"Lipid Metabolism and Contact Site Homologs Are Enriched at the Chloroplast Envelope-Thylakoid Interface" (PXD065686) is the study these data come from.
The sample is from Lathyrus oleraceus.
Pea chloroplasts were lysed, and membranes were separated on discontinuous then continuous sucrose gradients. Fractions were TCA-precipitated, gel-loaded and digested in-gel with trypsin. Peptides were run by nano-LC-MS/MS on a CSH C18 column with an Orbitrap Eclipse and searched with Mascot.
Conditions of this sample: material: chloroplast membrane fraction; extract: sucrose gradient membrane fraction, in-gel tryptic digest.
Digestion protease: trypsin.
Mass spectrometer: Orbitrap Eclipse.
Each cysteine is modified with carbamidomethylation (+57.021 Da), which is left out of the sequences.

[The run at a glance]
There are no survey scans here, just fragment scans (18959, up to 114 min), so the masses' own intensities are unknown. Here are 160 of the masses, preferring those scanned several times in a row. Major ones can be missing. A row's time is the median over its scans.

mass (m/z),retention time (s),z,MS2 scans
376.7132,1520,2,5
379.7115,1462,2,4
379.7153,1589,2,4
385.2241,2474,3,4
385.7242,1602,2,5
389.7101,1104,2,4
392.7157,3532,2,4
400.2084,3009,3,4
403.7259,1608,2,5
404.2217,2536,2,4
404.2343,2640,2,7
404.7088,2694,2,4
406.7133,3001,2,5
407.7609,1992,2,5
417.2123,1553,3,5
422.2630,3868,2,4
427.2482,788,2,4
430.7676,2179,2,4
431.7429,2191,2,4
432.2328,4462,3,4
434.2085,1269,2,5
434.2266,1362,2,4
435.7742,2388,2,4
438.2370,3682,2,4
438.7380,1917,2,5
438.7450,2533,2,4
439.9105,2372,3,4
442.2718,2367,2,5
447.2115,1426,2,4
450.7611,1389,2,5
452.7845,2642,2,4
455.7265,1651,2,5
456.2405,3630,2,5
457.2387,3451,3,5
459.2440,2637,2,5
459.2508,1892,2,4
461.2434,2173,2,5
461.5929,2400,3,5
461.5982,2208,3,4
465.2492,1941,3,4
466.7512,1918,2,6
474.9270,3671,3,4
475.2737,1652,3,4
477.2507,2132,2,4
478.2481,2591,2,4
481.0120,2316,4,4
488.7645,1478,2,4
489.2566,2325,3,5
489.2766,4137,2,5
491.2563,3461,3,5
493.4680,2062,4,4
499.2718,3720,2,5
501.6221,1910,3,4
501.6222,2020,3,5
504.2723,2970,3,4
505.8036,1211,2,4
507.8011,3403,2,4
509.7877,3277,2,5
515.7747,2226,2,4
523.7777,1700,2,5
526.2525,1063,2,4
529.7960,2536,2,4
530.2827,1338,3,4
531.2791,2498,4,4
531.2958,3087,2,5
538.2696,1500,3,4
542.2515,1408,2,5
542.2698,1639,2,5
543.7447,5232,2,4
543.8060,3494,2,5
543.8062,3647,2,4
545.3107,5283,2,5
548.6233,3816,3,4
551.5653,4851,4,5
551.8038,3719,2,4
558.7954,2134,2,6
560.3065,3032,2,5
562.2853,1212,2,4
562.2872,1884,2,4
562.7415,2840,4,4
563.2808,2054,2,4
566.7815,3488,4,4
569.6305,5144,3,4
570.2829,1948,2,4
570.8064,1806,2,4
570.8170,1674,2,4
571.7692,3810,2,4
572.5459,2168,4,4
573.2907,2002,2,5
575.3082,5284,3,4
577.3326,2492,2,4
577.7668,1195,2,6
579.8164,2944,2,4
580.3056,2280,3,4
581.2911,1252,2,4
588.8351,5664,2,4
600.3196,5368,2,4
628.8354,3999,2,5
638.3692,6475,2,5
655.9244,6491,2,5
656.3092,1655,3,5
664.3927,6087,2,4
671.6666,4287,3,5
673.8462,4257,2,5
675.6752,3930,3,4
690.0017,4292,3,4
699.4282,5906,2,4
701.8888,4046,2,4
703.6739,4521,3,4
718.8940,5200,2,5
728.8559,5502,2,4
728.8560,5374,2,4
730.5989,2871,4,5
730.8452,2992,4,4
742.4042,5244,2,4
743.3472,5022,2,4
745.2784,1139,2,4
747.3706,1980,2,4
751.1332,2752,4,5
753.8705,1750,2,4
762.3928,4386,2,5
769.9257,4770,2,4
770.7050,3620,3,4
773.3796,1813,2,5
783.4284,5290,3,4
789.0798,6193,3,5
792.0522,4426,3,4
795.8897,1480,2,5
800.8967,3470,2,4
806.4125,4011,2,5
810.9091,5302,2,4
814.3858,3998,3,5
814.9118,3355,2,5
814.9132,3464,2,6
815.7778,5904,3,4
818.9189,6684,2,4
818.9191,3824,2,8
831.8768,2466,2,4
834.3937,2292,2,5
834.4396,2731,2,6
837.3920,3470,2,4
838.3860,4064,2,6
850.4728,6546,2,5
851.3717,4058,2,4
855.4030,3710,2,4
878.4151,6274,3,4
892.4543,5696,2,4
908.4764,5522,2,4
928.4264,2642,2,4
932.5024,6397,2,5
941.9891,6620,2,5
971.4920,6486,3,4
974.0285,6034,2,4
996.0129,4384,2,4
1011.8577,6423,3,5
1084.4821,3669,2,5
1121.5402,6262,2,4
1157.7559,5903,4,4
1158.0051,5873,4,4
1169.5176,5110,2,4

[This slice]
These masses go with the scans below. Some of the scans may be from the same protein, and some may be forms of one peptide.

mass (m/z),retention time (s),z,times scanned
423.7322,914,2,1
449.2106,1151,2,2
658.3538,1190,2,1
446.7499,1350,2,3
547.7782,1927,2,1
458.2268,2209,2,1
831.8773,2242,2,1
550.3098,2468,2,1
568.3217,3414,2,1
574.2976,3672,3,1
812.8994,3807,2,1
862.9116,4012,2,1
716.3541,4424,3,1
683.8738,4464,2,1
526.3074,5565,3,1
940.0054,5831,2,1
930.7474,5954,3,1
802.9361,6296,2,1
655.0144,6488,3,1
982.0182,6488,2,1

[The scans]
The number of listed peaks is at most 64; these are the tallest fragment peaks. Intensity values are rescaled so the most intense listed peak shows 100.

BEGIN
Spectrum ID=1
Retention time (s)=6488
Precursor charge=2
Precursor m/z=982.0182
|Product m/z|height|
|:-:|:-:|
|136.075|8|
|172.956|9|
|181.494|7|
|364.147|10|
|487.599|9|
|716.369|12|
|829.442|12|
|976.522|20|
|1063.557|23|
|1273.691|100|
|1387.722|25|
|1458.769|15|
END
Proposed sequence: LVYEANPLSFIVEQAGGR
Conf.: fairly confident, 90%
Could also be: none found
Identified fragments: {"imm(Y)": 136.075, "y7": 716.369, "y9": 976.522, "y10": 1063.557, "y12": 1273.691, "y13": 1387.722, "y14": 1458.769}

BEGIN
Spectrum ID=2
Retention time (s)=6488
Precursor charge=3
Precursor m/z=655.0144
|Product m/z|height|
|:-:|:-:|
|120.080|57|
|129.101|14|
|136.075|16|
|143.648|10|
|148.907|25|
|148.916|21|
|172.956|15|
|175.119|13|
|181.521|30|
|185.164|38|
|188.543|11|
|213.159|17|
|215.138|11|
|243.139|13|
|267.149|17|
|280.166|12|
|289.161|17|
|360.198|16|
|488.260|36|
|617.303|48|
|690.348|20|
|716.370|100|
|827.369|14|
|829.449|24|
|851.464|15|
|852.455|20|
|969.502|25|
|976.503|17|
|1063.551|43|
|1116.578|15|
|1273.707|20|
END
The same neutral mass as scan 1, at another charge and at about the same time. Recurring here: that scan's y7, y9, y10 and y12.
Proposed sequence: LVYEANPLSFIVEQAGGR
Conf.: confident, 99%
Could also be: none found
Identified fragments: {"imm(F)": 120.080, "imm(Y)": 136.075, "y1": 175.119, "a2": 185.164, "b2": 213.159, "y3": 289.161, "y4": 360.198, "y5": 488.260, "y6": 617.303, "b6": 690.348, "y7": 716.370, "y8": 829.449, "b9-H2O": 969.502, "y9": 976.503, "y10": 1063.551, "b10-H2O": 1116.578, "y12": 1273.707}

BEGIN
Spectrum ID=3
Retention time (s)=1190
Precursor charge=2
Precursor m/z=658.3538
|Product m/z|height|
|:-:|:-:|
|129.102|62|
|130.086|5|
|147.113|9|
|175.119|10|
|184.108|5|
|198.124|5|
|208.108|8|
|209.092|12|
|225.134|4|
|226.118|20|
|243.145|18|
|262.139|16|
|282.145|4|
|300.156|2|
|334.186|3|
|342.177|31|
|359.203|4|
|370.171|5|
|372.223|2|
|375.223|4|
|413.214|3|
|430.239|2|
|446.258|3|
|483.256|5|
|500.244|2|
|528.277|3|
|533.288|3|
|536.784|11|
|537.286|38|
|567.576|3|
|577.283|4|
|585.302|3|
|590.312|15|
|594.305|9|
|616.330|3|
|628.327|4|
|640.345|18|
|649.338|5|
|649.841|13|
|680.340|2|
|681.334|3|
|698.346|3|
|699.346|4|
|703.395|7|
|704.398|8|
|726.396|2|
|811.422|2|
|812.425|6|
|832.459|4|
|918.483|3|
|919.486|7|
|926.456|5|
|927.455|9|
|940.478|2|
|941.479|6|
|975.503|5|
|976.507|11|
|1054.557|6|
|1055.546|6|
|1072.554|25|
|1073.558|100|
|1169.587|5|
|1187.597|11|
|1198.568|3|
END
Proposed sequence: KNPGSQIGSAIDK via the M+1 peak
Conf.: fairly confident, 90%
Could also be: none found
Identified fragments: {"y1-H2O": 129.102, "y1-NH3": 130.086, "y1": 147.113, "b2-H2O": 225.134, "b2-NH3": 226.118, "b2": 243.145, "y2": 262.139, "internal AID": 300.156, "internal PGSQ": 370.171, "y3": 375.223, "y4": 446.258, "internal PGSQI": 483.256, "y11-NH3++": 528.277, "y5": 533.288, "y11++": 536.784, "y11++ iso1": 537.286, "y12-NH3++": 585.302, "y6": 590.312, "b6-H2O": 594.305, "p-NH3++": 649.338, "p-NH3++ iso1": 649.841, "y7": 703.395, "y7 iso1": 704.398, "y9": 918.483, "y9 iso1": 919.486, "b10": 940.478, "b10 iso1": 941.479, "y10": 975.503, "y10 iso1": 976.507, "y11-H2O": 1054.557, "y11-NH3": 1055.546, "y11": 1072.554, "y11 iso1": 1073.558, "y12-NH3": 1169.587}

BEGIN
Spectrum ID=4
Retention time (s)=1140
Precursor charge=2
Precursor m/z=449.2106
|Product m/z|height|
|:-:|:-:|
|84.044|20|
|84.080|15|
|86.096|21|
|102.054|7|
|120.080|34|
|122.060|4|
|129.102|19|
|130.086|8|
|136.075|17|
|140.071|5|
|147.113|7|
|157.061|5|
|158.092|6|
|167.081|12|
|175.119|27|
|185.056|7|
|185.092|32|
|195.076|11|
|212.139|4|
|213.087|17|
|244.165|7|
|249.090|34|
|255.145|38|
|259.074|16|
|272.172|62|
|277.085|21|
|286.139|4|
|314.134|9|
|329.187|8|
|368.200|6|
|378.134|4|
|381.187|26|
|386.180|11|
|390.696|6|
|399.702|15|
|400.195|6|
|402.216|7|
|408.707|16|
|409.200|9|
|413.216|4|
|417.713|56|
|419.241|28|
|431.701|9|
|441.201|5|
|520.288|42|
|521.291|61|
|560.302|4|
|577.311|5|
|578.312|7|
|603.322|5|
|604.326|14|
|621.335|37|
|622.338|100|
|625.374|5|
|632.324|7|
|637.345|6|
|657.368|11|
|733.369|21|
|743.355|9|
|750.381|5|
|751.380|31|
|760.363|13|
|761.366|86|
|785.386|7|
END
Proposed sequence: M[Oxidation]ETTFPR
Conf.: confident, 99%
Could also be: none found
Identified fragments: {"imm(E-H2O)": 84.044, "imm(E)": 102.054, "imm(F)": 120.080, "y1-NH3": 158.092, "y1": 175.119, "b2-CH4SO": 213.087, "a2": 249.090, "y2-NH3": 255.145, "b2-H2O": 259.074, "y2": 272.172, "b2": 277.085, "b3-CH4SO": 314.134, "b3": 378.134, "y3-NH3": 402.216, "y3": 419.241, "y4": 520.288, "y5-H2O": 603.322, "y5": 621.335, "y6": 750.381}

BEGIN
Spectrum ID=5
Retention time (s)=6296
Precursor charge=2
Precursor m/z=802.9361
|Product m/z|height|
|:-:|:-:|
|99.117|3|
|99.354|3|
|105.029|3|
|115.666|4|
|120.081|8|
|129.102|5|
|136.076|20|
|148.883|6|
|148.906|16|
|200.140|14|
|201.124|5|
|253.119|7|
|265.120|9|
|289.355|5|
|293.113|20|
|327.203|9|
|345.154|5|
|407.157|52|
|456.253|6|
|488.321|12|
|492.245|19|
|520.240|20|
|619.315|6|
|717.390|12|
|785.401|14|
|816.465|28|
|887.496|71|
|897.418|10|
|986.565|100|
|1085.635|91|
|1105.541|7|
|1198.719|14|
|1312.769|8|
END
Proposed sequence: YENIVVAVNDILSR
Conf.: confident, 99%
Could also be: none found
Identified fragments: {"imm(Y)": 136.076, "internal LS": 201.124, "a2": 265.120, "b2": 293.113, "internal NIV": 327.203, "b3": 407.157, "y4": 488.321, "a4": 492.245, "b4": 520.240, "b5": 619.315, "y6": 717.390, "y7": 816.465, "y8": 887.496, "y9": 986.565, "y10": 1085.635, "y11": 1198.719, "y12": 1312.769}

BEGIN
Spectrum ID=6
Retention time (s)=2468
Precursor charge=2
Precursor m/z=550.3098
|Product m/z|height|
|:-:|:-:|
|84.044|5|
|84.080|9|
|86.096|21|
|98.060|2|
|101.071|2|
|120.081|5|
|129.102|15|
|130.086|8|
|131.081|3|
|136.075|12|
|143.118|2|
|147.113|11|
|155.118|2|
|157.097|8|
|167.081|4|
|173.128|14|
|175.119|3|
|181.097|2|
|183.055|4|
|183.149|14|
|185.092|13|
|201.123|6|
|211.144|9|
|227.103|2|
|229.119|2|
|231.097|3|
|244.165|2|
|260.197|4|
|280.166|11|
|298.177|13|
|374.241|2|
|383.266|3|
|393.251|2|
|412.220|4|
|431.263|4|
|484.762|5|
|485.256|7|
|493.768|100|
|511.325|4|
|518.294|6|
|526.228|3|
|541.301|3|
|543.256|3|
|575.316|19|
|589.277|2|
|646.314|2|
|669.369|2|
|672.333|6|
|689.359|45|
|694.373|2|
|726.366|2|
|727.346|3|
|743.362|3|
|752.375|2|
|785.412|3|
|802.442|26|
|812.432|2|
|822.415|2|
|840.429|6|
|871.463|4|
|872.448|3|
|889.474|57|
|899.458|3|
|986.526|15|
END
Proposed sequence: LPSINGSGNLK
Conf.: confident, 99%
Could also be: none found
Identified fragments: {"imm(K-NH3)": 84.080, "imm(L/I)": 86.096, "y1-H2O": 129.102, "y1-NH3": 130.086, "y1": 147.113, "internal PS-CO": 157.097, "internal PS-H2O": 167.081, "internal SI-CO": 173.128, "a2": 183.149, "internal PS": 185.092, "internal SI": 201.123, "b2": 211.144, "y2": 260.197, "b3-H2O": 280.166, "b3": 298.177, "y3": 374.241, "b4-H2O": 393.251, "internal PSIN": 412.220, "y4": 431.263, "y10-H2O++": 484.762, "y10-NH3++": 485.256, "y10++": 493.768, "y5": 518.294, "p-H2O++": 541.301, "y6": 575.316, "y7-NH3": 672.333, "y7": 689.359, "y8-NH3": 785.412, "y8": 802.442, "a9": 812.432, "b9-H2O": 822.415, "b9": 840.429, "y9-H2O": 871.463, "y9-NH3": 872.448, "y9": 889.474, "y10": 986.526}

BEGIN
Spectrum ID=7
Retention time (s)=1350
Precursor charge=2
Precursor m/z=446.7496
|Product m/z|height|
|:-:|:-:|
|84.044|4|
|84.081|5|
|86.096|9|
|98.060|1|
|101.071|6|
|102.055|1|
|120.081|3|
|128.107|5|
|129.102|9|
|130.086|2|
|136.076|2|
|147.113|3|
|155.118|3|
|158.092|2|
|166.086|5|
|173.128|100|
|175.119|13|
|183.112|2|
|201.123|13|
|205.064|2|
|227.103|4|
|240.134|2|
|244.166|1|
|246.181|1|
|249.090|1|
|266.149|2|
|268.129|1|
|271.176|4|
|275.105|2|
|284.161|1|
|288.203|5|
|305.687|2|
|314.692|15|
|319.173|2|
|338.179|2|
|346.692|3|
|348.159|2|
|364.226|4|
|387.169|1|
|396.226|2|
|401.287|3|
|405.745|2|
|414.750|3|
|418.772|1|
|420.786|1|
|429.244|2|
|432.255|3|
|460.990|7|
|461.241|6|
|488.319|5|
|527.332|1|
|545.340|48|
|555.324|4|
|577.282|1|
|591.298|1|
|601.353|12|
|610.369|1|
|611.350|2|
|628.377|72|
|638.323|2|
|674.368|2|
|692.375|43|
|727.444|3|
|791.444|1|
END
Proposed sequence: TVM[Oxidation]GSIIR
Conf.: confident, 99%
Could also be: none found
Identified fragments: {"imm(L/I)": 86.096, "y1-NH3": 158.092, "a2": 173.128, "y1": 175.119, "b2-H2O": 183.112, "b2": 201.123, "internal M[Oxidation]G": 205.064, "y2-NH3": 271.176, "b3-CH4SO": 284.161, "y2": 288.203, "y6-CH4SO++": 314.692, "y6-NH3++": 338.179, "y6++": 346.692, "b3": 348.159, "y7-CH4SO++": 364.226, "b4-H2O": 387.169, "y7++": 396.226, "y3": 401.287, "p-CH4SO++": 414.750, "y4": 488.319, "y5-H2O": 527.332, "y5": 545.340, "y6-CH4SO": 628.377, "y6-H2O": 674.368, "y6": 692.375, "y7-CH4SO": 727.444, "y7": 791.444}

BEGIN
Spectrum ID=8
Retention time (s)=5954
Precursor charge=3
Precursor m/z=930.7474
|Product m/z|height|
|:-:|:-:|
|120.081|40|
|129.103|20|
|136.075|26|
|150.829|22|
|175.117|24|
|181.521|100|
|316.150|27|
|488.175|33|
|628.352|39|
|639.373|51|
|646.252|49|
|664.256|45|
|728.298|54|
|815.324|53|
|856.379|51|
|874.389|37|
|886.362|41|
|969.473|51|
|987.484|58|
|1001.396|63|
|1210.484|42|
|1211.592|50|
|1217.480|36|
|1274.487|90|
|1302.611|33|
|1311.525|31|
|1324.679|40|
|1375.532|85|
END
Proposed sequence: EFGGDGTPLILSDITGSEDASGDM[Oxidation]DFK
Conf.: fairly confident, 90%
Could also be: none found
Identified fragments: {"imm(F)": 120.081, "y1-H2O": 129.103, "internal LSD": 316.150, "b5-H2O": 488.175, "internal PLILSD": 639.373, "b7-H2O": 646.252, "b7": 664.256, "y6": 728.298, "y7": 815.324, "b9-H2O": 856.379, "b9": 874.389, "y8": 886.362, "b10-H2O": 969.473, "b10": 987.484, "y9": 1001.396, "y12-CH4SO": 1210.484, "y11": 1217.480, "y12": 1274.487, "b13": 1302.611, "y13": 1375.532}

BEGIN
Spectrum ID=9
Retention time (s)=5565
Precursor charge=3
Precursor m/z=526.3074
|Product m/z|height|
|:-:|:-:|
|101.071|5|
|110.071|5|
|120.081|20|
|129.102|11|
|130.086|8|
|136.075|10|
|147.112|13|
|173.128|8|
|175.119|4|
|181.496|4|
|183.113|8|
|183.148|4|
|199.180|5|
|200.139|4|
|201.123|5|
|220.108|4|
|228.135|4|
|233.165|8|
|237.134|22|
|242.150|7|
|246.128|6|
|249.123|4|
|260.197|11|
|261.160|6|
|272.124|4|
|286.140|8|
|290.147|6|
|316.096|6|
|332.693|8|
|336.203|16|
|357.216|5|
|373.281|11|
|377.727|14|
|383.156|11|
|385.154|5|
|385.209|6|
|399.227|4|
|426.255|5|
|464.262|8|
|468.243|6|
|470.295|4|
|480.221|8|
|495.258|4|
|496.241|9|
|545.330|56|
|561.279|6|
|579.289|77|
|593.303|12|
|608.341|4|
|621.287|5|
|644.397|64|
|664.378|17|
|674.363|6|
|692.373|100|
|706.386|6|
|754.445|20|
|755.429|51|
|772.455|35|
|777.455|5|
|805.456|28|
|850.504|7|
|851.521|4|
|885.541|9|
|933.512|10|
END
Proposed sequence: VHVQDLLQVGDLLK
Conf.: confident, 99%
Could also be: none found
Identified fragments: {"imm(Q)": 101.071, "imm(H)": 110.071, "y1-H2O": 129.102, "y1-NH3": 130.086, "y1": 147.112, "internal VQ-CO": 200.139, "internal VQ": 228.135, "b2": 237.134, "internal LQ": 242.150, "y2": 260.197, "internal VGD": 272.124, "internal GDL": 286.140, "b5++": 290.147, "b3": 336.203, "y3": 373.281, "y7-H2O++": 377.727, "internal VGDL": 385.209, "internal GDLL": 399.227, "b4": 464.262, "y4-H2O": 470.295, "internal HVQD": 480.221, "y5": 545.330, "b5-H2O": 561.279, "b5": 579.289, "y6": 644.397, "a6": 664.378, "b6-H2O": 674.363, "b6": 692.373, "y7-H2O": 754.445, "y7-NH3": 755.429, "y7": 772.455, "b7": 805.456, "y8": 885.541, "b8": 933.512}

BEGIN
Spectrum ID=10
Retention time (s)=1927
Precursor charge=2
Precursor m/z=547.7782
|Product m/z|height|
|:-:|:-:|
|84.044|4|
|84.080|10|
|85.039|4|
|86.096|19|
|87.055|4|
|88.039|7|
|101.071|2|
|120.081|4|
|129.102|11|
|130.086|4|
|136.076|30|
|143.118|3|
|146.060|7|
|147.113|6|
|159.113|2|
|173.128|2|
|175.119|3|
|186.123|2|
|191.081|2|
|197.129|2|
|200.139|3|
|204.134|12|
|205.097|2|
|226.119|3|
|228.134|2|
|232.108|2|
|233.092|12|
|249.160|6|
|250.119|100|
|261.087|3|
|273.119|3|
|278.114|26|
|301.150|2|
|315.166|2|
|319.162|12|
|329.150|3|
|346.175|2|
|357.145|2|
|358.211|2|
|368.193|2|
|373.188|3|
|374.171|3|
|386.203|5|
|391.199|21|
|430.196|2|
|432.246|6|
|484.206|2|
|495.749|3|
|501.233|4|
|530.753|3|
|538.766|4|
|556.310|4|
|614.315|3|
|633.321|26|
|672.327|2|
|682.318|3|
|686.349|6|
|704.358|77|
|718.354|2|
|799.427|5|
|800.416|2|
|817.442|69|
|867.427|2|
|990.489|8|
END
Proposed sequence: NYIASNLN[Deamidated]GK
Conf.: confident, 99%
Could also be: none found
Identified fragments: {"imm(K-NH3)": 84.080, "imm(L/I)": 86.096, "a1": 87.055, "y1-H2O": 129.102, "y1-NH3": 130.086, "imm(Y)": 136.076, "y1": 147.113, "y2-H2O": 186.123, "internal NL-CO": 200.139, "y2": 204.134, "internal NL": 228.134, "a2": 250.119, "b2-NH3": 261.087, "internal ASN": 273.119, "b2": 278.114, "y3-H2O": 301.150, "internal SNL": 315.166, "y3": 319.162, "b3-H2O": 373.188, "b3-NH3": 374.171, "internal IASN": 386.203, "b3": 391.199, "internal SNLN[Deamidated]": 430.196, "y4": 432.246, "y6": 633.321, "y7-H2O": 686.349, "y7": 704.358, "y8-H2O": 799.427, "y8-NH3": 800.416, "y8": 817.442}

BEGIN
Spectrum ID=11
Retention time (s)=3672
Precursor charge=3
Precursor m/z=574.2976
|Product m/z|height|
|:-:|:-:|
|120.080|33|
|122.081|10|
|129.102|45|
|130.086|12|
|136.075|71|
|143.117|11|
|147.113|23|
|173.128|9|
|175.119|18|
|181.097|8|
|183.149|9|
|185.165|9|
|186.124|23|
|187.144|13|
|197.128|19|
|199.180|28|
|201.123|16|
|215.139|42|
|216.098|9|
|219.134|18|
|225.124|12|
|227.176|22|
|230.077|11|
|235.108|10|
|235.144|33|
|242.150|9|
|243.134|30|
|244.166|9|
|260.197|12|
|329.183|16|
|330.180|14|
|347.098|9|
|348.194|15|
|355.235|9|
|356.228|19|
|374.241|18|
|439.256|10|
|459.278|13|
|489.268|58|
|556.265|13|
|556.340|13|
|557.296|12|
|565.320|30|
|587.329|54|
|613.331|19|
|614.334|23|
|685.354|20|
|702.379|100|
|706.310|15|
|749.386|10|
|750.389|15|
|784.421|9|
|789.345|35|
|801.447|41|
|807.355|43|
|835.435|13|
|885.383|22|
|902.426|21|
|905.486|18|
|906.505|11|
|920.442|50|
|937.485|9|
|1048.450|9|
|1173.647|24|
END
Proposed sequence: GKFDEETLVNVN[Deamidated]NIK
Conf.: fairly confident, 95%
Could also be: none found
Identified fragments: {"imm(F)": 120.080, "y1-H2O": 129.102, "y1-NH3": 130.086, "y1": 147.113, "b2": 186.124, "b4-NH3++": 216.098, "y2": 260.197, "y3-H2O": 356.228, "y3": 374.241, "y4": 489.268, "y6-NH3": 685.354, "y6": 702.379, "b6": 706.310, "y7-NH3": 784.421, "b7-H2O": 789.345, "y7": 801.447, "b7": 807.355, "b8-H2O": 902.426, "b8": 920.442}

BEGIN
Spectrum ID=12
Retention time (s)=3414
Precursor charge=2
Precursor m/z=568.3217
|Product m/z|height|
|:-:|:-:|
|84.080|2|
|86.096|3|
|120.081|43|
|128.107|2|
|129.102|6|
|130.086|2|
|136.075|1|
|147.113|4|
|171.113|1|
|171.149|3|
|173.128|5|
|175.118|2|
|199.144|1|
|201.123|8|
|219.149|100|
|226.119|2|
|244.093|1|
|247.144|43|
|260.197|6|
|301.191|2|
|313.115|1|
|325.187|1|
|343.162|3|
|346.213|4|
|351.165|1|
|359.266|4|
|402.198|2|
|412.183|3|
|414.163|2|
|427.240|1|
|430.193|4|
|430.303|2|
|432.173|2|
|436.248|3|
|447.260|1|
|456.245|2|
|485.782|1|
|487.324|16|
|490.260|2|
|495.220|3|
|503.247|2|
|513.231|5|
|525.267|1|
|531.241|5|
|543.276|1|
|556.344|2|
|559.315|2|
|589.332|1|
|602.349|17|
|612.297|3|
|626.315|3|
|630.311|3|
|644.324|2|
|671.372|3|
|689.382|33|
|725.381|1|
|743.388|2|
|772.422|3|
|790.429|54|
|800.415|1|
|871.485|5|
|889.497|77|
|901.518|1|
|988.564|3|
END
Proposed sequence: FVVTSN[Deamidated]GAVLK
Conf.: confident, 99%
Could also be: none found
Identified fragments: {"imm(K-NH3)": 84.080, "imm(L/I)": 86.096, "imm(F)": 120.081, "y1-H2O": 129.102, "y1-NH3": 130.086, "y1": 147.113, "internal AV": 171.113, "internal VV-CO": 171.149, "internal VT-CO": 173.128, "internal VV": 199.144, "internal VT": 201.123, "a2": 219.149, "internal N[Deamidated]GA": 244.093, "b2": 247.144, "y2": 260.197, "internal N[Deamidated]GAV": 343.162, "b3": 346.213, "y3": 359.266, "y4": 430.303, "y9-H2O++": 436.248, "b4": 447.260, "y10-H2O++": 485.782, "y5": 487.324, "p-H2O++": 559.315, "y6": 602.349, "y7-H2O": 671.372, "y7": 689.382, "y8-H2O": 772.422, "y8": 790.429, "y9-H2O": 871.485, "y9": 889.497, "y10": 988.564}

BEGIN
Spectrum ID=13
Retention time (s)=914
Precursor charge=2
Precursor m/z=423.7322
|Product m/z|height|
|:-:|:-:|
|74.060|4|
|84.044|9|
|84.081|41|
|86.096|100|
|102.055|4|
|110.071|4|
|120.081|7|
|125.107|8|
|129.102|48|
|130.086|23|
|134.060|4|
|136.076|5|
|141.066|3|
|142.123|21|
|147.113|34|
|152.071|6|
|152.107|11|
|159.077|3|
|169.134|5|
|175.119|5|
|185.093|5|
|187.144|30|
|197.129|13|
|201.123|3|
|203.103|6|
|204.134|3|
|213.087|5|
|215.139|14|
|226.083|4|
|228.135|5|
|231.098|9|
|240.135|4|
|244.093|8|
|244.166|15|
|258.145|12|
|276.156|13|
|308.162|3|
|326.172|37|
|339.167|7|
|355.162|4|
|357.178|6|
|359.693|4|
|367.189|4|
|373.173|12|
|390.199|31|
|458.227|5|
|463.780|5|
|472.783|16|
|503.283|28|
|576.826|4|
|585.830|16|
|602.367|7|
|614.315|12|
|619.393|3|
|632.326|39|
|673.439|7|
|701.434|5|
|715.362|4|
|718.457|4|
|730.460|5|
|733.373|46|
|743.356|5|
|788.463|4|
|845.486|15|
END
Proposed sequence: LTEINEK
Conf.: confident, 98%
Could also be: none found
Identified fragments: {"imm(T)": 74.060, "imm(E-H2O)": 84.044, "imm(K-NH3)": 84.081, "imm(L/I)": 86.096, "imm(E)": 102.055, "y1-H2O": 129.102, "y1-NH3": 130.086, "y1": 147.113, "a2": 187.144, "b2-H2O": 197.129, "internal TE-CO": 203.103, "internal TE-H2O": 213.087, "b2": 215.139, "internal NE-H2O": 226.083, "internal IN": 228.135, "internal TE": 231.098, "internal NE": 244.093, "y2-H2O": 258.145, "y2": 276.156, "b3-H2O": 326.172, "internal EIN-H2O": 339.167, "internal EIN": 357.178, "y6++": 367.189, "y3-NH3": 373.173, "y3": 390.199, "internal TEIN": 458.227, "y4": 503.283, "y5-H2O": 614.315, "y5": 632.326, "y6-H2O": 715.362, "y6": 733.373}

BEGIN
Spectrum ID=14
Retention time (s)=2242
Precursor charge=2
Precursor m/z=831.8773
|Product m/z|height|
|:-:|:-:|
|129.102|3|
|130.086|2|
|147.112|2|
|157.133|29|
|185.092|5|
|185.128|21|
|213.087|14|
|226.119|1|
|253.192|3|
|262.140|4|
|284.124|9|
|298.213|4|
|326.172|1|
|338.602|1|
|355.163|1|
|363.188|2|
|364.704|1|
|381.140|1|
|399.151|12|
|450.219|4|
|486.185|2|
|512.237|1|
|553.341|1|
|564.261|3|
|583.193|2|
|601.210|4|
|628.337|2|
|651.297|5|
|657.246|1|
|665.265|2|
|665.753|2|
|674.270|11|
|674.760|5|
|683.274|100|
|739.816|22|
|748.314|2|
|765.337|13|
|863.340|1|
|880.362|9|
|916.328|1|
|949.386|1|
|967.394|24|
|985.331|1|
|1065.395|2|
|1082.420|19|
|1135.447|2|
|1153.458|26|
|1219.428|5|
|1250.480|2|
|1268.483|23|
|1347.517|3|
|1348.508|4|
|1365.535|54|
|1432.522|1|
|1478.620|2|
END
Proposed sequence: ALLPDADSDNSNSTDK
Conf.: confident, 99%
Could also be: none found
Identified fragments: {"y1-H2O": 129.102, "y1-NH3": 130.086, "y1": 147.112, "a2": 157.133, "internal PD-CO": 185.092, "b2": 185.128, "internal PD": 213.087, "y2": 262.140, "internal PDA": 284.124, "b3": 298.213, "internal LPD": 326.172, "y3": 363.188, "internal PDAD": 399.151, "y4": 450.219, "internal PDADS": 486.185, "y5": 564.261, "internal PDADSD": 601.210, "y6": 651.297, "y13-H2O++": 674.270, "y13-NH3++": 674.760, "y13++": 683.274, "y14++": 739.816, "y7-NH3": 748.314, "y7": 765.337, "y8-NH3": 863.340, "y8": 880.362, "y9-H2O": 949.386, "y9": 967.394, "y10-NH3": 1065.395, "y10": 1082.420, "y11-H2O": 1135.447, "y11": 1153.458, "y12-H2O": 1250.480, "y12": 1268.483, "y13-H2O": 1347.517, "y13-NH3": 1348.508, "y13": 1365.535, "y14": 1478.620}

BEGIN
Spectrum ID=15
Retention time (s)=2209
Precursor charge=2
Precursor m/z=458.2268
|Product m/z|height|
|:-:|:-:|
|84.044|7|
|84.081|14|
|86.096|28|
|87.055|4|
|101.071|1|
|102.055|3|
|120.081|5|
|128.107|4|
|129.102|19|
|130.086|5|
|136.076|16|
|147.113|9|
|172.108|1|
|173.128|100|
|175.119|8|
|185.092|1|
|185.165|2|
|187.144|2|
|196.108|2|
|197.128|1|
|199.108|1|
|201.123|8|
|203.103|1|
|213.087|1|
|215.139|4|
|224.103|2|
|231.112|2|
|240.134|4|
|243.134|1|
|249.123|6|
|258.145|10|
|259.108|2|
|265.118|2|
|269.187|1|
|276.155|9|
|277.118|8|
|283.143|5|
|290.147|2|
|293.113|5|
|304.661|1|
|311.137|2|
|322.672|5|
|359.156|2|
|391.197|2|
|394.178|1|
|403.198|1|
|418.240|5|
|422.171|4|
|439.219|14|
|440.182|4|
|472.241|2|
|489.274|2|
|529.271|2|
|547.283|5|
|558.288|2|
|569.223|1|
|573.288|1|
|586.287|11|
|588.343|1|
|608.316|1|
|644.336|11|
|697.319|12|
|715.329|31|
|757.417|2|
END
Proposed sequence: SIEFYEK
Conf.: confident, 99%
Could also be: none found
Identified fragments: {"imm(E-H2O)": 84.044, "imm(K-NH3)": 84.081, "imm(L/I)": 86.096, "imm(E)": 102.055, "imm(F)": 120.081, "y1-H2O": 129.102, "y1-NH3": 130.086, "imm(Y)": 136.076, "y1": 147.113, "a2": 173.128, "b2": 201.123, "internal IE-CO": 215.139, "internal IE": 243.134, "internal EF-CO": 249.123, "y2-H2O": 258.145, "internal EF-H2O": 259.108, "internal YE-CO": 265.118, "y2": 276.155, "internal EF": 277.118, "internal FY-CO": 283.143, "internal YE": 293.113, "internal FY": 311.137, "internal EFY-H2O": 422.171, "y3": 439.219, "internal EFY": 440.182, "internal EFYE": 569.223, "y4": 586.287, "y5-H2O": 697.319, "y5": 715.329}
Likely also present: M[Oxidation]GKPGQTEITLKDDLPEKDR [z=5] - y1 175.119, y2 290.147, y3 418.240, y4 547.283, y5 644.336, y6 757.417

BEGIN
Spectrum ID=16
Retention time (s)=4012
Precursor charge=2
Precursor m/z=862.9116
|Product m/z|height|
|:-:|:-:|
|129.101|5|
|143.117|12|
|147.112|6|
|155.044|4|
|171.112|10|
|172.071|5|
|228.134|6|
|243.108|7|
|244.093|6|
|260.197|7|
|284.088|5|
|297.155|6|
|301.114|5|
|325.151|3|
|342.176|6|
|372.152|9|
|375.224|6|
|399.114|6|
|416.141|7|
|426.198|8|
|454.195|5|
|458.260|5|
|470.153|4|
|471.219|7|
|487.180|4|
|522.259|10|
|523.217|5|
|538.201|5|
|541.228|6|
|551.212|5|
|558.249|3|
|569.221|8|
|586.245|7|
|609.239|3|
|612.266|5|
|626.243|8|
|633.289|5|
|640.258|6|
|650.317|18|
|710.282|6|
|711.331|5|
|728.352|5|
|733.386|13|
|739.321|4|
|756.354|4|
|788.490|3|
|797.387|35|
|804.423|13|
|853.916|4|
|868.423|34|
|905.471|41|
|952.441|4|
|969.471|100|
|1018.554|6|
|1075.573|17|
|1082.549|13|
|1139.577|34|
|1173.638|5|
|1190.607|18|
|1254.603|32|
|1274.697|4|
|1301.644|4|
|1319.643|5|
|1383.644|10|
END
Proposed sequence: VAGNEDGITAFQM[Oxidation]DIK
Conf.: confident, 99%
Could also be: none found
Identified fragments: {"y1-H2O": 129.101, "a2": 143.117, "y1": 147.112, "b2": 171.112, "internal GN": 172.071, "b3": 228.134, "internal AGN": 243.108, "internal NE": 244.093, "y2": 260.197, "internal GNE": 301.114, "b4-NH3": 325.151, "b4": 342.176, "internal AGNE": 372.152, "y3": 375.224, "internal GNED": 416.141, "b5-NH3": 454.195, "y4-CH4SO": 458.260, "b5": 471.219, "y4": 522.259, "a6": 558.249, "b6-NH3": 569.221, "b6": 586.245, "b7-NH3": 626.243, "y5-NH3": 633.289, "y5": 650.317, "a8": 728.352, "y6-CH4SO": 733.386, "b8-NH3": 739.321, "b8": 756.354, "y6": 797.387, "y7-CH4SO": 804.423, "y7": 868.423, "y8-CH4SO": 905.471, "y8-NH3": 952.441, "y8": 969.471, "y9-CH4SO": 1018.554, "y10-CH4SO": 1075.573, "y9": 1082.549, "y10": 1139.577, "y11-CH4SO": 1190.607, "y11": 1254.603, "y12-CH4SO": 1319.643, "y12": 1383.644}

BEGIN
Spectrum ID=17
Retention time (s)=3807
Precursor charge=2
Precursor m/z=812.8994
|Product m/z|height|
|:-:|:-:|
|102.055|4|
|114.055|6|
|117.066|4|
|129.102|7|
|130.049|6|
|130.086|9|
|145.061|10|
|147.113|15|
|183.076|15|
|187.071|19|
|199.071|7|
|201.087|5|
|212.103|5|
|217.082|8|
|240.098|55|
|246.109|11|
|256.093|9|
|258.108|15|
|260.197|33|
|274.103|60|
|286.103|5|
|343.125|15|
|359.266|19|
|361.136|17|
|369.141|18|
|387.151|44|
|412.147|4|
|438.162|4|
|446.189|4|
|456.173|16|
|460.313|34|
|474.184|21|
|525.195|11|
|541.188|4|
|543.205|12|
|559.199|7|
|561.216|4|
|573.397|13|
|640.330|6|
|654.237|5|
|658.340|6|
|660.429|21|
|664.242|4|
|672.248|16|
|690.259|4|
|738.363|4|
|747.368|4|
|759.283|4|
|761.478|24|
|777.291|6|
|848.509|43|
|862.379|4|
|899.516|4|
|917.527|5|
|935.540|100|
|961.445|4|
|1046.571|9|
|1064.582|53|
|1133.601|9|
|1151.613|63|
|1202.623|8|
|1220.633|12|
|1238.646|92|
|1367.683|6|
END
Proposed sequence: no reliable match

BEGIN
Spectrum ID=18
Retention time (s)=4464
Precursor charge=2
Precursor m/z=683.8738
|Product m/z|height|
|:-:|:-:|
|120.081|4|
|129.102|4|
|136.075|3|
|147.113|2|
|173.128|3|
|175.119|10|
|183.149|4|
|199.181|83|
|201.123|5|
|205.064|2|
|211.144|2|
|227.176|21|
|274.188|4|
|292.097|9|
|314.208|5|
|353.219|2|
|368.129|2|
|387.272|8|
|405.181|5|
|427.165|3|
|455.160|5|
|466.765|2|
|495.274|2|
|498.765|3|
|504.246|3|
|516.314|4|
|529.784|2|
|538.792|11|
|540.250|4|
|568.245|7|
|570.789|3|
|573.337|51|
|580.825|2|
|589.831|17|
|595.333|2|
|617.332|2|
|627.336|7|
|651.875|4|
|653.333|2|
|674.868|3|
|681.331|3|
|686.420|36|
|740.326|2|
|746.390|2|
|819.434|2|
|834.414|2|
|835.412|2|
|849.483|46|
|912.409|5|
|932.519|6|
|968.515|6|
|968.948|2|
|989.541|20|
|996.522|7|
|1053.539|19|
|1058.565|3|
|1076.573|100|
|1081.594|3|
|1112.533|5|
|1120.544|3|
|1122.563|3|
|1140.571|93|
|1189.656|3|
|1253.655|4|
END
Proposed sequence: IISGM[Oxidation]YLGEIVR
Conf.: confident, 99%
Could also be: none found
Identified fragments: {"imm(Y)": 136.075, "internal IS-CO": 173.128, "y1": 175.119, "a2": 199.181, "internal IS": 201.123, "internal GM[Oxidation]": 205.064, "b2": 227.176, "y2": 274.188, "internal SGM[Oxidation]": 292.097, "b3": 314.208, "b4-H2O": 353.219, "internal GM[Oxidation]Y": 368.129, "y3": 387.272, "internal ISGM[Oxidation]": 405.181, "internal SGM[Oxidation]Y": 455.160, "y8-CH4SO++": 466.765, "y8++": 498.765, "y4": 516.314, "y10-CH4SO++": 538.792, "y10++": 570.789, "y5": 573.337, "y11-CH4SO++": 595.333, "b6-CH4SO": 617.332, "y11++": 627.336, "p-CH4SO++": 651.875, "a6": 653.333, "p-H2O++": 674.868, "b6": 681.331, "y6": 686.420, "y7": 849.483, "y8-CH4SO": 932.519, "y9-CH4SO": 989.541, "y8": 996.522, "y9": 1053.539, "y10-CH4SO": 1076.573, "y10-H2O": 1122.563, "y10": 1140.571, "y11-CH4SO": 1189.656, "y11": 1253.655}

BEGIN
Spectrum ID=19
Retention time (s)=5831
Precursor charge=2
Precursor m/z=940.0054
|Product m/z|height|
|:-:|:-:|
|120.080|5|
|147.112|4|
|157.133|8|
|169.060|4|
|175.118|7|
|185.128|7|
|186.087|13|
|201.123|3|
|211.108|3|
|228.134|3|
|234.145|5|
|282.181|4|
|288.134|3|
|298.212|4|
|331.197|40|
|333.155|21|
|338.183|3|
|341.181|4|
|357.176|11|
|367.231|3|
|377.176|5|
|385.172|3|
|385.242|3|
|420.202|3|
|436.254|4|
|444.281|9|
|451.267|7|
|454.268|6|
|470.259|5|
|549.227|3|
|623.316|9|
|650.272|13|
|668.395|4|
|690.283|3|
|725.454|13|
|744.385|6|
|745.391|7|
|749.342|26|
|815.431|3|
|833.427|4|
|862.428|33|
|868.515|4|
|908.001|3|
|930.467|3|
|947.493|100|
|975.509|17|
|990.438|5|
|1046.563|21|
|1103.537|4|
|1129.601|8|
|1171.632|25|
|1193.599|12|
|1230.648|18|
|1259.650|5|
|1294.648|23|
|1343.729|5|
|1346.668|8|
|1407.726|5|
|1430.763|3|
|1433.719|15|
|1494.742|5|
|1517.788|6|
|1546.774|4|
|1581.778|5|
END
Proposed sequence: AIISSLTM[Oxidation]VPNIGDIYR
Conf.: confident, 99%
Could also be: none found
Identified fragments: {"a2": 157.133, "y1": 175.118, "b2": 185.128, "b3": 298.212, "y2": 338.183, "b4-H2O": 367.231, "b4": 385.242, "y3": 451.267, "b5-H2O": 454.268, "y5": 623.316, "b7-H2O": 668.395, "b8-H2O": 815.431, "b8": 833.427, "b9-CH4SO": 868.515, "p-CH4SO++": 908.001, "y8-NH3": 930.467, "y8": 947.493, "y9": 1046.563, "y10-CH4SO": 1129.601, "y10": 1193.599, "y11-CH4SO": 1230.648, "y11": 1294.648, "y12-CH4SO": 1343.729, "y12": 1407.726, "y13-CH4SO": 1430.763, "y13": 1494.742, "y14-CH4SO": 1517.788, "y14": 1581.778}

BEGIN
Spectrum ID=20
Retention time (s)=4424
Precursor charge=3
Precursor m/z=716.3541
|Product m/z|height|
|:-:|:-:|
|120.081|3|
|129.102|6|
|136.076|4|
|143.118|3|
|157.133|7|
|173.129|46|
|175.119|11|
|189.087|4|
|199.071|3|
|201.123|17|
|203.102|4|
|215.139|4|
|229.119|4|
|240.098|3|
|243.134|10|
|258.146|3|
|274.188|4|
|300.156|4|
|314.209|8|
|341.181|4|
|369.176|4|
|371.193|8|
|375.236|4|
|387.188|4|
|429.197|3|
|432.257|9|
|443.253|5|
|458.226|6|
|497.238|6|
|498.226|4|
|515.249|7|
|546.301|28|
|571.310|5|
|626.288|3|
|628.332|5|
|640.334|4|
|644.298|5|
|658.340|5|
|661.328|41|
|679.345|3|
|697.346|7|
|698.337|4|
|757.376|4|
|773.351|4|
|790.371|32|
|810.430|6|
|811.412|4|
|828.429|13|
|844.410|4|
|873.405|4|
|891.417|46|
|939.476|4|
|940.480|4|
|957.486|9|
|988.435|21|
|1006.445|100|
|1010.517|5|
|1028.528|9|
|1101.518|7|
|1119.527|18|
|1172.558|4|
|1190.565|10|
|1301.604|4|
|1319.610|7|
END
Proposed sequence: SIIEQSGIEAIDTEDNGTVR
Conf.: confident, 99%
Could also be: none found
Identified fragments: {"a2": 173.129, "y1": 175.119, "b2": 201.123, "internal IE-CO": 215.139, "internal ID": 229.119, "internal IE": 243.134, "internal SGI": 258.146, "y2": 274.188, "internal GIE": 300.156, "b3": 314.209, "internal IEQ": 371.193, "y3": 375.236, "internal SGIE": 387.188, "internal EAID": 429.197, "y4": 432.257, "b4": 443.253, "internal IEQS": 458.226, "y5": 546.301, "b5": 571.310, "b6-H2O": 640.334, "y6-NH3": 644.298, "b6": 658.340, "y6": 661.328, "b7-NH3": 698.337, "y7-NH3": 773.351, "y7": 790.371, "b8-H2O": 810.430, "y8-H2O": 873.405, "y8": 891.417, "b9-H2O": 939.476, "b9-H2O iso1": 940.480, "b9": 957.486, "y9-H2O": 988.435, "y9": 1006.445, "b10-H2O": 1010.517, "b10": 1028.528, "y10-H2O": 1101.518, "y10": 1119.527, "y11-H2O": 1172.558, "y11": 1190.565, "y12-H2O": 1301.604, "y12": 1319.610}

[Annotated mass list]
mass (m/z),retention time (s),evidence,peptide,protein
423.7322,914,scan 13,LTEINEK,polyribonucleotide nucleotidyltransferase (A0A9D5B2D4)
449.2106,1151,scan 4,M[Oxidation]ETTFPR,SIR
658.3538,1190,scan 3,KNPGSQIGSAIDK via the M+1 peak,ACCA
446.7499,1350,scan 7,TVM[Oxidation]GSIIR,SIR
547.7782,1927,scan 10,NYIASNLN[Deamidated]GK,SIR
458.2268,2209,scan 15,SIEFYEK,Lactoylglutathione lyase (A0A9D4VGR2)
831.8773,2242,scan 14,ALLPDADSDNSNSTDK,polyribonucleotide nucleotidyltransferase (A0A9D5B2D4)
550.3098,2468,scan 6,LPSINGSGNLK,Myelin-associated oligodendrocyte basic protein (A0A9D5ATV1)
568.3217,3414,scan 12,FVVTSN[Deamidated]GAVLK,Enoyl reductase (ER) domain-containing protein (A0A9D4XEI3)
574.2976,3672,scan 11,GKFDEETLVNVN[Deamidated]NIK,Myelin-associated oligodendrocyte basic protein (A0A9D5ATV1)
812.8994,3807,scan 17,not assigned,-
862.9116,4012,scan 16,VAGNEDGITAFQM[Oxidation]DIK,polyribonucleotide nucleotidyltransferase (A0A9D5B2D4)
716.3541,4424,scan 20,SIIEQSGIEAIDTEDNGTVR,polyribonucleotide nucleotidyltransferase (A0A9D5B2D4)
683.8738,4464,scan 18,IISGM[Oxidation]YLGEIVR,a variant or close relative of Phosphotransferase (A0A9D4VGX1)
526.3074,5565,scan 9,VHVQDLLQVGDLLK,"PsbQ-like protein 3, chloroplastic (A0A9D5AHS7)"
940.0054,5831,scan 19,AIISSLTM[Oxidation]VPNIGDIYR,polyribonucleotide nucleotidyltransferase (A0A9D5B2D4)
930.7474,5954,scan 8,EFGGDGTPLILSDITGSEDASGDM[Oxidation]DFK,polyribonucleotide nucleotidyltransferase (A0A9D5B2D4)
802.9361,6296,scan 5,YENIVVAVNDILSR,"PsbQ-like protein 3, chloroplastic (A0A9D5AHS7)"
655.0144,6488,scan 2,LVYEANPLSFIVEQAGGR,fructose-bisphosphatase (A0A9D4VLF1)
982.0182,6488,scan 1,LVYEANPLSFIVEQAGGR,fructose-bisphosphatase (A0A9D4VLF1)

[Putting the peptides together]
- Scans 4, 7 and 10: 3 peptides of Sulfite reductase [ferredoxin], chloroplastic (SIR, Q75NZ0). These scans cover residues 174-181, 326-332 and 674-683 of its 685 residues.
- Scans 5 and 9: 2 peptides of PsbQ-like protein 3, chloroplastic (KIW84_054141, A0A9D5AHS7). These scans cover residues 83-96 and 163-176 of its 177 residues.
- Scans 6 and 11: 2 peptides of Myelin-associated oligodendrocyte basic protein (KIW84_030383, A0A9D5ATV1). These scans cover residues 281-295 and 326-336 of its 381 residues.
- Scans 8, 13, 14, 16, 19 and 20: 6 peptides of polyribonucleotide nucleotidyltransferase (KIW84_032907, A0A9D5B2D4). These scans cover residues 604-646, 714-733, 747-763, 814-820 and 829-844 of its 936 residues.